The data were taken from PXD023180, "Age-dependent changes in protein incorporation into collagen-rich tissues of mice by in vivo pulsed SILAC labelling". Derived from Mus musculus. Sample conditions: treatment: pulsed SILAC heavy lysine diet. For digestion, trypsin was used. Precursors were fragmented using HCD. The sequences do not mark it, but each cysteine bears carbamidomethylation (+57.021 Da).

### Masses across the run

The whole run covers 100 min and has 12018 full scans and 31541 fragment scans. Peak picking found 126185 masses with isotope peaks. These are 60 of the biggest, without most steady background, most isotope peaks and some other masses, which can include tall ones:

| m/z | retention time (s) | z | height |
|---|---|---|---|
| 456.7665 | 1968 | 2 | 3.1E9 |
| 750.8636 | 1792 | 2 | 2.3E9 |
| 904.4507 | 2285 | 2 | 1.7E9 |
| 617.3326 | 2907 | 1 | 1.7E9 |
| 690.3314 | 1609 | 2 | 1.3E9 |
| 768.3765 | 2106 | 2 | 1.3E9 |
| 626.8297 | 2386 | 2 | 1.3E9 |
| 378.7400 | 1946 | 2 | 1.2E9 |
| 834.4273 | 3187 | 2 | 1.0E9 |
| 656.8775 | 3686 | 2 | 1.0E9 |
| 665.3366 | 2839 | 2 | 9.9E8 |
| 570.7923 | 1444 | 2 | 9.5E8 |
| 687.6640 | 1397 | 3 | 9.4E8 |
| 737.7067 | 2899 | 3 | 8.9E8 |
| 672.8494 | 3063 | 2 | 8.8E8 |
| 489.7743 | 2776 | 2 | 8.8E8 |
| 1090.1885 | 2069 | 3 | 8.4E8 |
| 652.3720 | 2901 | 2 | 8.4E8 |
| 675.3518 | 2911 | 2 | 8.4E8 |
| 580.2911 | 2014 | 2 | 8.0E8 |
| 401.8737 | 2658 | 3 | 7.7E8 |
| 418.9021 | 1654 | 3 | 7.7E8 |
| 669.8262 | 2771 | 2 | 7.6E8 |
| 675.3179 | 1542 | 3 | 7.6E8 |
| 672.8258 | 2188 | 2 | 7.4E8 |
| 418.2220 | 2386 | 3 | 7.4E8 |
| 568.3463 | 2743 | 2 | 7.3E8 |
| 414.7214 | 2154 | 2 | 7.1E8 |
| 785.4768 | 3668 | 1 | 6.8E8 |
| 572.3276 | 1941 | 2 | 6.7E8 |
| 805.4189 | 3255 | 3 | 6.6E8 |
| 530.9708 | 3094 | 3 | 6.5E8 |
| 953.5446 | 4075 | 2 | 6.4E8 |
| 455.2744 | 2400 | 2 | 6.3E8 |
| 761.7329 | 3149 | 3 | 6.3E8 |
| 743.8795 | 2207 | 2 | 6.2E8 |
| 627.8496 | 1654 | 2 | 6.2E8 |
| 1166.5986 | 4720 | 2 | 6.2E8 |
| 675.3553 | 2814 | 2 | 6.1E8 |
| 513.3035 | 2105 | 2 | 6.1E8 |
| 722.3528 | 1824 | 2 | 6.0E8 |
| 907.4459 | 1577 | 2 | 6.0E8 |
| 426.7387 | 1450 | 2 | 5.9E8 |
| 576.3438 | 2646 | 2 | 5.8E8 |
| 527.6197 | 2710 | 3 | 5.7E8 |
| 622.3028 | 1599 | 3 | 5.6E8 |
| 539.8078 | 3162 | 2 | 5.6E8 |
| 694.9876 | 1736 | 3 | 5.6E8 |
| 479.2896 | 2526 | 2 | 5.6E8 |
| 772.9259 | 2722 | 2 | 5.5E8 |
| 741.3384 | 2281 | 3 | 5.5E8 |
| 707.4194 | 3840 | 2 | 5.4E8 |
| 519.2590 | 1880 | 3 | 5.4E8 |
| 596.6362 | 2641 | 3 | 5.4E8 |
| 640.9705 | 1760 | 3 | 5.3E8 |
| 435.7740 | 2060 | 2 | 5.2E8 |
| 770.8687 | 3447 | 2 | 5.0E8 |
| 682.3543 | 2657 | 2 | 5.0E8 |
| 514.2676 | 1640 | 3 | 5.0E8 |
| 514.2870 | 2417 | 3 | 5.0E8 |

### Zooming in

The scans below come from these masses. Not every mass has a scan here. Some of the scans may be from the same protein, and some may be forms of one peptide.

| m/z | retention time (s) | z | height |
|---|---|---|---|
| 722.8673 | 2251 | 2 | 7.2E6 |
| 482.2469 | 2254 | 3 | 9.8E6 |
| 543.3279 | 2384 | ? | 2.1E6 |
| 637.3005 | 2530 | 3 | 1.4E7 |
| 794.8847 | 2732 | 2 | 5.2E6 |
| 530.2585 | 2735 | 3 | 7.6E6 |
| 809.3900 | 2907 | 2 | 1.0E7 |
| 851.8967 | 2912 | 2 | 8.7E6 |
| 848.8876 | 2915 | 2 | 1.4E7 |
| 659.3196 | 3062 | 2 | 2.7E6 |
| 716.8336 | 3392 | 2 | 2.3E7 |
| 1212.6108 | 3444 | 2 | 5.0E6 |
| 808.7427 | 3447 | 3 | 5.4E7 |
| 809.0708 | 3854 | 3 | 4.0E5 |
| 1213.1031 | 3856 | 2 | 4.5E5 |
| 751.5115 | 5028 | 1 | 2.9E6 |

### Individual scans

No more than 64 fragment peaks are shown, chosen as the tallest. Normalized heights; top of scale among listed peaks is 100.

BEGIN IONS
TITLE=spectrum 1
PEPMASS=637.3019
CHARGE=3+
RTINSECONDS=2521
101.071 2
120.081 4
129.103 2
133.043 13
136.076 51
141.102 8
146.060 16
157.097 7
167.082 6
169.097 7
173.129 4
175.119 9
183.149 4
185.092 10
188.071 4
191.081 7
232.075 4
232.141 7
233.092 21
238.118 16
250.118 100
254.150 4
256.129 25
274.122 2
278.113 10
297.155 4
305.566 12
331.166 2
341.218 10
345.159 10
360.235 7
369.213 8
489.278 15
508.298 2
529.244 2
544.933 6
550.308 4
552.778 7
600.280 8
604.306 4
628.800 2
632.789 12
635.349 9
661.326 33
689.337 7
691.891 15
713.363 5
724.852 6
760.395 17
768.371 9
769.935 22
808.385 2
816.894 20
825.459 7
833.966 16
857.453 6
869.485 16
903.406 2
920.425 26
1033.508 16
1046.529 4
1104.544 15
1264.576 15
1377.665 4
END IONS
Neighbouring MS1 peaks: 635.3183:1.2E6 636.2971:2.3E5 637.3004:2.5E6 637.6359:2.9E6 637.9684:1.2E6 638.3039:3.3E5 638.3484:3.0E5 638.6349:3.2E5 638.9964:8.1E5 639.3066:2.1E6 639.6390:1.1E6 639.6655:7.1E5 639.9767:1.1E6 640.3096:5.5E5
Peak identities:
175.12  y1
232.14  y2
360.24  y3
489.28  y4
604.31  y5
661.33  y6
331.17  y6 2+
760.40  y7
920.43  y8
1033.51  y9
1104.54  y10
552.78  y10 2+
1264.58  y11
632.79  y11 2+
1377.67  y12
689.34  y12 2+
724.85  y13 2+
768.37  y14 2+
816.89  y15 2+
544.93  y15 3+
278.11  b2
903.41  y8-NH3
808.39  y15-NH3 2+
250.12  a2
129.10  internal VG-CO
157.10  internal VG
167.08  internal PS-H2O
185.09  internal PS
232.08  internal CA
238.12  internal PSA-H2O
256.13  internal PSA
274.12  internal LC
345.16  internal ALC
369.21  internal PSAL
529.24  internal PSALC
600.28  internal PSALCA
133.04  imm. C(cam)
136.08  imm. Y
Top hit: NYPSALCALCVGDEKGR (0.99)
Protein: Melanotransferrin (Meltf, Q9R0R1)

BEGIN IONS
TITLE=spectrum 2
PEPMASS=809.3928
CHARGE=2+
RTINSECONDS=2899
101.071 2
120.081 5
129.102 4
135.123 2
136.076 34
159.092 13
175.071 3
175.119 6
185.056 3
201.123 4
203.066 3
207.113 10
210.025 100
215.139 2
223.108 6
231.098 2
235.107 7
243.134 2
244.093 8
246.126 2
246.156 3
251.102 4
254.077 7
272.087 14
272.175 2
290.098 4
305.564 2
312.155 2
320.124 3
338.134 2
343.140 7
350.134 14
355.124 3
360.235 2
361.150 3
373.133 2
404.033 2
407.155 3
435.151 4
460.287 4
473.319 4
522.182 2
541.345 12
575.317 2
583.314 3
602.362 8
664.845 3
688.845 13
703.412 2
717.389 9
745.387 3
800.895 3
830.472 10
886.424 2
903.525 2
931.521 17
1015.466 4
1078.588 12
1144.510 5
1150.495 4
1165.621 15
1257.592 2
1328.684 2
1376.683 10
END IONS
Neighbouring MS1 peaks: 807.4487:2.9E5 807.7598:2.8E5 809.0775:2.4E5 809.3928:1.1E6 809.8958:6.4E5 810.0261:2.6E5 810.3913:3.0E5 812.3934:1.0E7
Peak identities:
360.24  y3
473.32  y4
602.36  y5
717.39  y6
830.47  y7
931.52  y8
1078.59  y9
1165.62  y10
583.31  y10 2+
1328.68  y11
664.85  y11 2+
203.07  b2
290.10  b3
129.10  y1-H2O
185.06  b2-H2O
272.09  b3-H2O
435.15  b4-H2O
522.18  b5-H2O
175.07  a2
320.12  internal SSY-H2O
338.13  internal SSY
120.08  imm. F
136.08  imm. Y
Top hit: DSSYSFTLDELRGK (0.99)
Protein: Melanotransferrin (Meltf, Q9R0R1)
Probably mixed in: YADLTEDQLPSCESLKDTIAR (3+), giving y1 175.12, b2 235.11, y2 246.16, b3 350.13, y4 460.29, y5 575.32, y6 703.41, y8 903.53, y12 1376.68

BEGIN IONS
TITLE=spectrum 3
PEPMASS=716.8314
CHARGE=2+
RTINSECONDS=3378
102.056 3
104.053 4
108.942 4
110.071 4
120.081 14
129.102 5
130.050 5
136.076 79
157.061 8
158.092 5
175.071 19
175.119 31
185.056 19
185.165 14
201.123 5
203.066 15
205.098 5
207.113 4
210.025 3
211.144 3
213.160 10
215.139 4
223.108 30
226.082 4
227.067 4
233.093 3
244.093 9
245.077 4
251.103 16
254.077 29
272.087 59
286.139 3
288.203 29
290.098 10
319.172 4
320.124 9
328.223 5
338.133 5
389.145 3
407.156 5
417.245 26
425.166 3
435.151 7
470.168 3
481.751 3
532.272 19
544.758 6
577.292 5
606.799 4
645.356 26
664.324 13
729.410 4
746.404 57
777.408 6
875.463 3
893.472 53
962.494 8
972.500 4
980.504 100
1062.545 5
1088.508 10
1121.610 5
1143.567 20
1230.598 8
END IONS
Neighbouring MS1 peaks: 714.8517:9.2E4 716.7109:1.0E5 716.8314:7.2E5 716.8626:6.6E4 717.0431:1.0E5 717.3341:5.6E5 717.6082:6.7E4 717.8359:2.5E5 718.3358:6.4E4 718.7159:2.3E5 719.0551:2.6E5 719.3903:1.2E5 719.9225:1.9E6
Against scan 2, this peptide measures about 185.12 Da lighter. Recurring here: that scan's b2 and b3. Moved by the same mass: that scan's y4 to 288.20 (y2 here), y5 to 417.25 (y3 here), y6 to 532.27 (y4 here), y7 to 645.36 (y5 here), y8 to 746.40 (y6 here).
Peak identities:
175.12  y1
288.20  y2
417.25  y3
532.27  y4
645.36  y5
746.40  y6
893.47  y7
980.50  y8
1143.57  y9
1230.60  y10
203.07  b2
290.10  b3
158.09  y1-NH3
875.46  y7-H2O
962.49  y8-H2O
481.75  y8-H2O 2+
606.80  y10-H2O 2+
185.06  b2-H2O
272.09  b3-H2O
435.15  b4-H2O
175.07  a2
215.14  internal TL
223.11  internal SY-CO
227.07  internal DE-H2O
233.09  internal SY-H2O
245.08  internal DE
251.10  internal SY
320.12  internal SSY-H2O
338.13  internal SSY
425.17  internal SSYS
102.06  imm. E
120.08  imm. F
136.08  imm. Y
Top hit: DSSYSFTLDELR (0.99)
Protein: Melanotransferrin (Meltf, Q9R0R1)

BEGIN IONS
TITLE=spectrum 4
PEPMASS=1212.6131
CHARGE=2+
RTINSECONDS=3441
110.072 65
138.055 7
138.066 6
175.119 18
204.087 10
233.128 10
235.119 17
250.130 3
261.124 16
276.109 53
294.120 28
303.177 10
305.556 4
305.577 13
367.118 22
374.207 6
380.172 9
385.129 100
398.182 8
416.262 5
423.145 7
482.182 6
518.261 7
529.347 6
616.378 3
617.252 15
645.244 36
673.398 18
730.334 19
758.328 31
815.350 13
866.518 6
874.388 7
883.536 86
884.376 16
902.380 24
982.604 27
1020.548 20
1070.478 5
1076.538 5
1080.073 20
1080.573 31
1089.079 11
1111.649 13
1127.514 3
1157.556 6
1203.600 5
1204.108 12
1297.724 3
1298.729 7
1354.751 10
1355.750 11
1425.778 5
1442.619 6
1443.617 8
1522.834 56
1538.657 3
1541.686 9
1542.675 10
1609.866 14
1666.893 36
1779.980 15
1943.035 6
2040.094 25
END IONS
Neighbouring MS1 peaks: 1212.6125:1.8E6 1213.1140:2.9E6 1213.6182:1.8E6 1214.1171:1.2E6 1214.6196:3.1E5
Peak identities:
175.12  y1
303.18  y2
416.26  y3
529.35  y4
616.38  y5
673.40  y6
883.54  y8
982.60  y9
1111.65  y10
1297.72  y11
1354.75  y12
1425.78  y13
1522.83  y14
1609.87  y15
1666.89  y16
1779.98  y17
1943.04  y18
2040.09  y19
1020.55  y19 2+
1089.08  y20 2+
385.13  b3
482.18  b4
645.24  b5
758.33  b6
815.35  b7
902.38  b8
1070.48  b10
1442.62  b13
1541.69  b14
866.52  y8-NH3
1080.07  y20-H2O 2+
1080.57  y20-NH3 2+
367.12  b3-H2O
884.38  b8-H2O
617.25  a5
730.33  a6
874.39  a8
1203.60  precursor-H2O 2+
1204.11  precursor-NH3 2+
233.13  internal PY-CO
235.12  internal HP
261.12  internal PY
374.21  internal PYL
398.18  internal HPY
518.26  internal PYLGS
110.07  imm. H
1355.75  y12 isotope
1443.62  b13 isotope
1542.68  b14 isotope
Top hit: SCHPYLGSPAGWEVPIGSLIQR (0.99)
Protein: Melanotransferrin (Meltf, Q9R0R1)

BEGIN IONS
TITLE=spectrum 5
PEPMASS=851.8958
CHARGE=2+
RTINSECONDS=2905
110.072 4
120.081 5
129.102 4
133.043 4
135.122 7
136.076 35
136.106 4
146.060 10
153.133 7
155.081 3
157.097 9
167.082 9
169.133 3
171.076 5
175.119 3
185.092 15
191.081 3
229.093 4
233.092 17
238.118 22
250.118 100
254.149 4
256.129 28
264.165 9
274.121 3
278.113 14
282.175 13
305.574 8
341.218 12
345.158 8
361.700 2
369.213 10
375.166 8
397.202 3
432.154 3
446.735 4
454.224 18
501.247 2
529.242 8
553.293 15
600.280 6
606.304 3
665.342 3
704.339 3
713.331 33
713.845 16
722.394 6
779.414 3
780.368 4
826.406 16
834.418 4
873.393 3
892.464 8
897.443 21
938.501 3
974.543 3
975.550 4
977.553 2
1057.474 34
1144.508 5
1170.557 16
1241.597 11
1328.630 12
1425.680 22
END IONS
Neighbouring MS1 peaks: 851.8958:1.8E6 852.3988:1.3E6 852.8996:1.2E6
Relative to scan 1, the neutral mass is about 207.11 Da lighter. Recurring here: scan 1's b2. Shifted by that mass: that scan's y3 to 153.13 (y1 here), y4 to 282.18 (y2 here), y5 to 397.20 (y3 here), y6 to 454.22 (y4 here), y7 to 553.29 (y5 here).
Peak identities:
153.13  y1
282.18  y2
397.20  y3
454.22  y4
553.29  y5
826.41  y7
897.44  y8
1057.47  y9
529.24  y9 2+
1170.56  y10
1241.60  y11
1328.63  y12
1425.68  y13
278.11  b2
375.17  b3
135.12  y1-H2O
136.11  y1-NH3
264.17  y2-H2O
704.34  y13-H2O 2+
250.12  a2
129.10  internal VG-CO
157.10  internal VG
167.08  internal PS-H2O
185.09  internal PS
238.12  internal PSA-H2O
256.13  internal PSA
274.12  internal LC
345.16  internal ALC
369.21  internal PSAL
432.15  internal CVGD
600.28  internal PSALCA
133.04  imm. C(cam)
136.08  imm. Y
Top hit: NYPSALCALCVGDEK[+6.0201] (0.99)
Protein: Melanotransferrin (Meltf, Q9R0R1)

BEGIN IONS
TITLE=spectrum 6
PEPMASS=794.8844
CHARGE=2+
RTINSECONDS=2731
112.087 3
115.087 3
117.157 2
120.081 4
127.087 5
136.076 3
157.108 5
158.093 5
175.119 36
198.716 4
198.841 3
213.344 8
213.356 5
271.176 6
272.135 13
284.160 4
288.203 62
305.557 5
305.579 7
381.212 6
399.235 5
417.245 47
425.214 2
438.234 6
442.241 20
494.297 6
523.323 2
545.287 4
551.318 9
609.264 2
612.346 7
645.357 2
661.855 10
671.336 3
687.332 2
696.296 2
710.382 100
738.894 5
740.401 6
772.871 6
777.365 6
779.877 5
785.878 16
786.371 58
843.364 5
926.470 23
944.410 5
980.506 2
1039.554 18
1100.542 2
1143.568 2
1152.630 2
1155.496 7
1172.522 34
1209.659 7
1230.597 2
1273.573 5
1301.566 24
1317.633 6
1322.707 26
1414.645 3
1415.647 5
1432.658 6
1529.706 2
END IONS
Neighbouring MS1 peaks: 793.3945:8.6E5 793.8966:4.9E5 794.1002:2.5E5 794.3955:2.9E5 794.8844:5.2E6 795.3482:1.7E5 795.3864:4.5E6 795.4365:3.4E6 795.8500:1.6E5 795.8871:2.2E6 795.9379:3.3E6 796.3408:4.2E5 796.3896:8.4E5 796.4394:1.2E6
Against scan 3, the neutral mass is about 156.11 Da heavier. Shared peaks include that scan's y1, y2, y3, y5, y8, y9 and y10.
Peak identities:
175.12  y1
288.20  y2
417.25  y3
645.36  y5
980.51  y8
1143.57  y9
1230.60  y10
1317.63  y11
1432.66  y12
272.14  b2
609.26  b5
696.30  b6
843.36  b7
944.41  b8
1172.52  b10
1301.57  b11
1414.65  b12
157.11  y1-H2O
158.09  y1-NH3
271.18  y2-NH3
399.24  y3-H2O
438.23  y7-H2O 2+
1155.50  b10-NH3
1273.57  a11
785.88  precursor-H2O 2+
786.37  precursor-NH3 2+
112.09  imm. R-NH3
120.08  imm. F
136.08  imm. Y
Top hit: RDSSYSFTLDELR (0.99)
Protein: Melanotransferrin (Meltf, Q9R0R1)

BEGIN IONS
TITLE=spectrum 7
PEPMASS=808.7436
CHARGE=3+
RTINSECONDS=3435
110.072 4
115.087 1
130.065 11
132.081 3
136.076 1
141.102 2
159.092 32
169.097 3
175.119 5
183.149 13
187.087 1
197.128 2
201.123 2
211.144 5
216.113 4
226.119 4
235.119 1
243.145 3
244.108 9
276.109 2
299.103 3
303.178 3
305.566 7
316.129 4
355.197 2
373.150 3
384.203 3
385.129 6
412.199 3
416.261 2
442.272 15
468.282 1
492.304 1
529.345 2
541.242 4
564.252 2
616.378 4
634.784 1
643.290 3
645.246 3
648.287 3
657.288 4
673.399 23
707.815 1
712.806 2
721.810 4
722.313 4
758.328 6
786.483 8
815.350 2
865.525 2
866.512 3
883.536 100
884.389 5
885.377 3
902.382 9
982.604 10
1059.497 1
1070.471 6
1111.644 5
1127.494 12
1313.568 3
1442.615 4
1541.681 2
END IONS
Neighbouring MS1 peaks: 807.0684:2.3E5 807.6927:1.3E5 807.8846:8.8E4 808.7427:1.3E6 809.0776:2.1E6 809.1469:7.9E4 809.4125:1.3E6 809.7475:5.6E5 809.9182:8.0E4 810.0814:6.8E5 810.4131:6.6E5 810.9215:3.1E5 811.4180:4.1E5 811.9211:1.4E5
The same neutral mass as scan 4, at another charge and at about the same time. Shared peaks include scan 4's y2, y3, y4, y5, y6, y8, y9 and y10.
Peak identities:
175.12  y1
303.18  y2
416.26  y3
529.35  y4
616.38  y5
673.40  y6
786.48  y7
883.54  y8
442.27  y8 2+
982.60  y9
1111.64  y10
385.13  b3
645.25  b5
758.33  b6
815.35  b7
902.38  b8
1070.47  b10
1127.49  b11
564.25  b11 2+
1313.57  b12
657.29  b12 2+
1442.62  b13
721.81  b13 2+
1541.68  b14
865.53  y8-H2O
866.51  y8-NH3
648.29  b12-H2O 2+
712.81  b13-H2O 2+
141.10  internal PA-CO
169.10  internal PA
183.15  internal PI-CO
197.13  internal VP
201.12  internal SL
211.14  internal PI
216.11  internal GW-CO
226.12  internal PAG
235.12  internal HP
244.11  internal GW
316.13  internal WE
355.20  internal LGSP
373.15  internal GWE
412.20  internal PAGW
468.28  internal PIGSL
541.24  internal PAGWE
110.07  imm. H
136.08  imm. Y
159.09  imm. W
722.31  b13 2+ isotope
Top hit: SCHPYLGSPAGWEVPIGSLIQR (0.99)
Protein: Melanotransferrin (Meltf, Q9R0R1)

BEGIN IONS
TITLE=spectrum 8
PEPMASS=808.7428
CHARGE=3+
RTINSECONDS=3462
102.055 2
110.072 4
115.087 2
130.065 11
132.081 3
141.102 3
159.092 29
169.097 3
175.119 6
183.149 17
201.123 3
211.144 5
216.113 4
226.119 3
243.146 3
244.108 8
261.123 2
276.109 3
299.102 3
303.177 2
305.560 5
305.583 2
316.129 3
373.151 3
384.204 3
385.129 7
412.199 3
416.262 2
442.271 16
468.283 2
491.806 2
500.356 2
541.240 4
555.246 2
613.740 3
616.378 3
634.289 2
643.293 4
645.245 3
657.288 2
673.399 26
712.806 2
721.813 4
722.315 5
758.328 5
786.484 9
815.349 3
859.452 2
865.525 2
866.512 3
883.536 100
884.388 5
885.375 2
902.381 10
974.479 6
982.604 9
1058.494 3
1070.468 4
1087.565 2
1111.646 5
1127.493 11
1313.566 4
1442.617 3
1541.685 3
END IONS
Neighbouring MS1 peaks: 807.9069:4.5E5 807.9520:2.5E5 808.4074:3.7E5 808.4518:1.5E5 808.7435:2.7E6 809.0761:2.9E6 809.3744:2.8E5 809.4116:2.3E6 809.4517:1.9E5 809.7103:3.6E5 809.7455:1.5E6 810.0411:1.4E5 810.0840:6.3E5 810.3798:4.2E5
Same precursor as scan 7 and at about the same time. The peaks in common include scan 7's y3, y5, y6, y7, y8, y8 2+, y9 and y10.
Peak identities:
175.12  y1
303.18  y2
416.26  y3
616.38  y5
673.40  y6
786.48  y7
883.54  y8
442.27  y8 2+
982.60  y9
491.81  y9 2+
1111.65  y10
385.13  b3
645.25  b5
758.33  b6
815.35  b7
902.38  b8
1070.47  b10
1127.49  b11
1313.57  b12
657.29  b12 2+
1442.62  b13
721.81  b13 2+
1541.69  b14
865.53  y8-H2O
866.51  y8-NH3
555.25  b11-H2O 2+
712.81  b13-H2O 2+
141.10  internal PA-CO
169.10  internal PA
183.15  internal PI-CO
201.12  internal SL
211.14  internal PI
216.11  internal GW-CO
226.12  internal PAG
244.11  internal GW
261.12  internal PY
316.13  internal WE
373.15  internal GWE
412.20  internal PAGW
468.28  internal PIGSL
541.24  internal PAGWE
102.06  imm. E
110.07  imm. H
159.09  imm. W
722.32  b13 2+ isotope
Top hit: SCHPYLGSPAGWEVPIGSLIQR (0.99)
Protein: Melanotransferrin (Meltf, Q9R0R1)

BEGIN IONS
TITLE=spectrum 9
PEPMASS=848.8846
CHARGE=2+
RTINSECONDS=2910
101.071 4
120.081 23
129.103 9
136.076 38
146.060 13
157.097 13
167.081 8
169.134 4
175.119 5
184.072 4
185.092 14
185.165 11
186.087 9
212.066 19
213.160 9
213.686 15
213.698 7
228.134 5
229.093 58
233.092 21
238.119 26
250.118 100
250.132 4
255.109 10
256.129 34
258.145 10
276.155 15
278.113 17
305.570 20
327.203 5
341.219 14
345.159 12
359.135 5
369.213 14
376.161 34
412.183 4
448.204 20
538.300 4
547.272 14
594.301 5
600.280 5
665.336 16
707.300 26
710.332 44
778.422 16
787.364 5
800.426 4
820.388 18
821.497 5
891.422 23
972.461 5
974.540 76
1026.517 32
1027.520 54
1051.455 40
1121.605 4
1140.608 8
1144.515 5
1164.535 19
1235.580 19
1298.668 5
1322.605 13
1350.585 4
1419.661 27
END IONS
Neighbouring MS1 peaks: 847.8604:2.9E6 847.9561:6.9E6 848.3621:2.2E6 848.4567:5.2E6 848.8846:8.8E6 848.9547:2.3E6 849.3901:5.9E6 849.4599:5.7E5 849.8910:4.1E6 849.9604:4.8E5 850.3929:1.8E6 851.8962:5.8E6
Relative to scan 5, the neutral mass is about 6.02 Da lighter. The peaks in common include that scan's b2. Moved by the same mass: that scan's y2 to 276.16, y4 to 448.20, y5 to 547.27, y7 to 820.39, y8 to 891.42.
Peak identities:
276.16  y2
448.20  y4
547.27  y5
707.30  y6
820.39  y7
891.42  y8
1051.46  y9
1164.54  y10
1235.58  y11
1322.61  y12
1419.66  y13
710.33  y13 2+
278.11  b2
129.10  y1-H2O
258.15  y2-H2O
972.46  b9-H2O
250.12  a2
238.12  internal PSA-H2O
256.13  internal PSA
345.16  internal ALC
369.21  internal PSAL
600.28  internal PSALCA
136.08  imm. Y
Top hit: NYPSALCALCVGDEK (0.99)
Protein: Melanotransferrin (Meltf, Q9R0R1)

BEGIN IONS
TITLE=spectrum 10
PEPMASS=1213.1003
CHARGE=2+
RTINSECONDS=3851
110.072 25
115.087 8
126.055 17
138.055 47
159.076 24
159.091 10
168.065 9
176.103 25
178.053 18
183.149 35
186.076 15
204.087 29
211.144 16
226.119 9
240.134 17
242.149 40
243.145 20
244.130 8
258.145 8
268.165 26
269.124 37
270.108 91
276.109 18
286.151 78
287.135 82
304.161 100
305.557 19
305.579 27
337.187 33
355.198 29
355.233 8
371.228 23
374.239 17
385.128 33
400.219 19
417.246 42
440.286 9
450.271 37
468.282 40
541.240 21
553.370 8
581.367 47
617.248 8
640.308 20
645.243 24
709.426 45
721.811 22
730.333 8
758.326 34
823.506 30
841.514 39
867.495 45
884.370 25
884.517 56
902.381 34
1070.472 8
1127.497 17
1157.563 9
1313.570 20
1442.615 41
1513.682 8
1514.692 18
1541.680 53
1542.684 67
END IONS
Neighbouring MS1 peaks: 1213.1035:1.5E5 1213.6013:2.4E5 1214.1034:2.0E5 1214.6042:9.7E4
Relative to scan 4, the neutral mass is about 0.97 Da heavier. The peaks in common include that scan's b3, b5, b6, b8, b10, b13 and b14. Moved by the same mass: that scan's y3 to 417.25, y8 to 884.52.
Peak identities:
176.10  y1
304.16  y2
417.25  y3
884.52  y8
385.13  b3
645.24  b5
758.33  b6
902.38  b8
1070.47  b10
1127.50  b11
1313.57  b12
1442.62  b13
721.81  b13 2+
1541.68  b14
159.08  y1-NH3
286.15  y2-H2O
287.14  y2-NH3
400.22  y3-NH3
867.50  y8-NH3
884.37  b8-H2O
617.25  a5
730.33  a6
1513.68  a14
226.12  internal PAG
240.13  internal LGS-H2O
258.15  internal LGS
268.17  internal PIG
355.20  internal LGSP
355.23  internal LIQ
371.23  internal IGSL
468.28  internal PIGSL
541.24  internal PAGWE
581.37  internal PIGSLI
640.31  internal PAGWEV
110.07  imm. H
159.09  imm. W
1542.68  b14 isotope
Top hit: SCHPYLGSPAGWEVPIGSLIQR[+0.9840] (0.90)
Protein: Melanotransferrin (Meltf, Q9R0R1)

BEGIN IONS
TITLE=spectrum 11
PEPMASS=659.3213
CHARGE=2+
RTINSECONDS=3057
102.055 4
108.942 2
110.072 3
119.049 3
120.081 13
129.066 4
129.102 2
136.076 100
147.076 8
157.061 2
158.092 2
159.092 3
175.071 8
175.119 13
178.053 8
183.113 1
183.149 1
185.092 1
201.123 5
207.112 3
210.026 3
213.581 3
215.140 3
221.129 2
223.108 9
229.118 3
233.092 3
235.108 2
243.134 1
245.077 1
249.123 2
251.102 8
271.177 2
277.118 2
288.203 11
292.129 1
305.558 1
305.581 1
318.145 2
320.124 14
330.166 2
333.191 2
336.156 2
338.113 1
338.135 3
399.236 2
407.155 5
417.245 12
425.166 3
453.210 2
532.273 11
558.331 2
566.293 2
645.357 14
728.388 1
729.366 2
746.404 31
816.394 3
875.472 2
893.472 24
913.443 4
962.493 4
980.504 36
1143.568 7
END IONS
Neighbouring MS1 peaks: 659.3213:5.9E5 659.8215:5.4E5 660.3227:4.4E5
Relative to scan 3, the neutral mass is about 115.02 Da lighter. Shared peaks include scan 3's y2, y3, y4, y5, y6, y7, y8 and y9. Shifted by that mass: scan 3's b3 to 175.07 (b2 here).
Peak identities:
175.12  y1
288.20  y2
417.25  y3
532.27  y4
645.36  y5
746.40  y6
893.47  y7
980.50  y8
1143.57  y9
175.07  b2
338.14  b3
425.17  b4
158.09  y1-NH3
271.18  y2-NH3
399.24  y3-H2O
728.39  y6-H2O
962.49  y8-H2O
157.06  b2-H2O
320.12  b3-H2O
407.16  b4-H2O
147.08  a2
201.12  internal LD-CO
207.11  internal SF-CO
215.14  internal TL
221.13  internal FT-CO
223.11  internal SY-CO
229.12  internal LD
233.09  internal SY-H2O
235.11  internal SF
243.13  internal EL
245.08  internal DE
249.12  internal FT
251.10  internal SY
318.15  internal SFT-H2O
330.17  internal TLD
336.16  internal SFT
102.06  imm. E
120.08  imm. F
136.08  imm. Y
Top hit: SSYSFTLDELR (0.99)
Protein: Melanotransferrin (Meltf, Q9R0R1)

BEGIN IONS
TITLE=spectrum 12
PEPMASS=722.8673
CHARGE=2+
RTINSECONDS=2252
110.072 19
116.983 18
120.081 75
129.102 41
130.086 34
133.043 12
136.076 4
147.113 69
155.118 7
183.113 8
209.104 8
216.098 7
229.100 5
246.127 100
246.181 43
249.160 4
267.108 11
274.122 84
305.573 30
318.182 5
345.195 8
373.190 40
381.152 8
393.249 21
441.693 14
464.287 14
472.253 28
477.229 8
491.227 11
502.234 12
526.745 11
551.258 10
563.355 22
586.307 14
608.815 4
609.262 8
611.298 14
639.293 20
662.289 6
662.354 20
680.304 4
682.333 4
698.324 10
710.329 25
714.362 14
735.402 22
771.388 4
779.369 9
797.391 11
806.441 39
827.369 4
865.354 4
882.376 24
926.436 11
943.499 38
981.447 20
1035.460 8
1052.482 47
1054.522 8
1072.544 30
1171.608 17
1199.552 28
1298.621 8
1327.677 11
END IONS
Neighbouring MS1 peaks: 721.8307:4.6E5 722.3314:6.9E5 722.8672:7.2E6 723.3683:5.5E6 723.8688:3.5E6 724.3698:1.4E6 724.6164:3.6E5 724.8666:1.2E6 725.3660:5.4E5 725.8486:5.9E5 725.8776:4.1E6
Peak identities:
147.11  y1
246.18  y2
393.25  y3
464.29  y4
563.36  y5
735.40  y7
806.44  y8
943.50  y9
472.25  y9 2+
1072.54  y10
1171.61  y11
586.31  y11 2+
274.12  b2
373.19  b3
502.23  b4
639.29  b5
710.33  b6
882.38  b8
441.69  b8 2+
981.45  b9
491.23  b9 2+
1052.48  b10
526.75  b10 2+
1199.55  b11
1298.62  b12
129.10  y1-H2O
130.09  y1-NH3
1054.52  y10-H2O
133.04  a1
246.13  a2
345.20  a3
611.30  a5
682.33  a6
209.10  internal HA
267.11  internal EH
318.18  internal VAF
381.15  internal HAGD
110.07  imm. H
120.08  imm. F
Top hit: CLVEHAGDVAFVK (0.99)
Protein: Melanotransferrin (Meltf, Q9R0R1)

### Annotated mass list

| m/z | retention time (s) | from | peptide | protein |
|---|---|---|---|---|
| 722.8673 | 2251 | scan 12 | CLVEHAGDVAFVK | Meltf |
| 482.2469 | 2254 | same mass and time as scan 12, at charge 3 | CLVEHAGDVAFVK | Meltf |
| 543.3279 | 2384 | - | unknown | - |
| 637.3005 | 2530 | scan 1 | NYPSALCALCVGDEKGR | Meltf |
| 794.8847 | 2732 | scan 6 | RDSSYSFTLDELR | Meltf |
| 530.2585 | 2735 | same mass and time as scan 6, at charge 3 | RDSSYSFTLDELR | Meltf |
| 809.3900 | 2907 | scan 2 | DSSYSFTLDELRGK | Meltf |
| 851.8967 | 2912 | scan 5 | NYPSALCALCVGDEK[+6.0201] | Meltf |
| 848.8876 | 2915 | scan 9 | NYPSALCALCVGDEK | Meltf |
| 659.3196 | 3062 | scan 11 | SSYSFTLDELR | Meltf |
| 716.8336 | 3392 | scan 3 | DSSYSFTLDELR | Meltf |
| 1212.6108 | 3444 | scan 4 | SCHPYLGSPAGWEVPIGSLIQR | Meltf |
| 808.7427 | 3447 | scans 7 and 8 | SCHPYLGSPAGWEVPIGSLIQR | Meltf |
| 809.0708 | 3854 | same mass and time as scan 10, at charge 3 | SCHPYLGSPAGWEVPIGSLIQR[+0.9840] | Meltf |
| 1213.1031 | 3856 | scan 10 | SCHPYLGSPAGWEVPIGSLIQR[+0.9840] | Meltf |
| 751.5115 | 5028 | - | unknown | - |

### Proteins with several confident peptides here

- Scans 1, 2, 3, 4, 5, 6, 7, 8, 9, 10, 11 and 12: 8 peptides of Melanotransferrin (Meltf, Q9R0R1). These scans cover residues 459-473, 475-496, 526-542 and 562-574 of its 738 residues.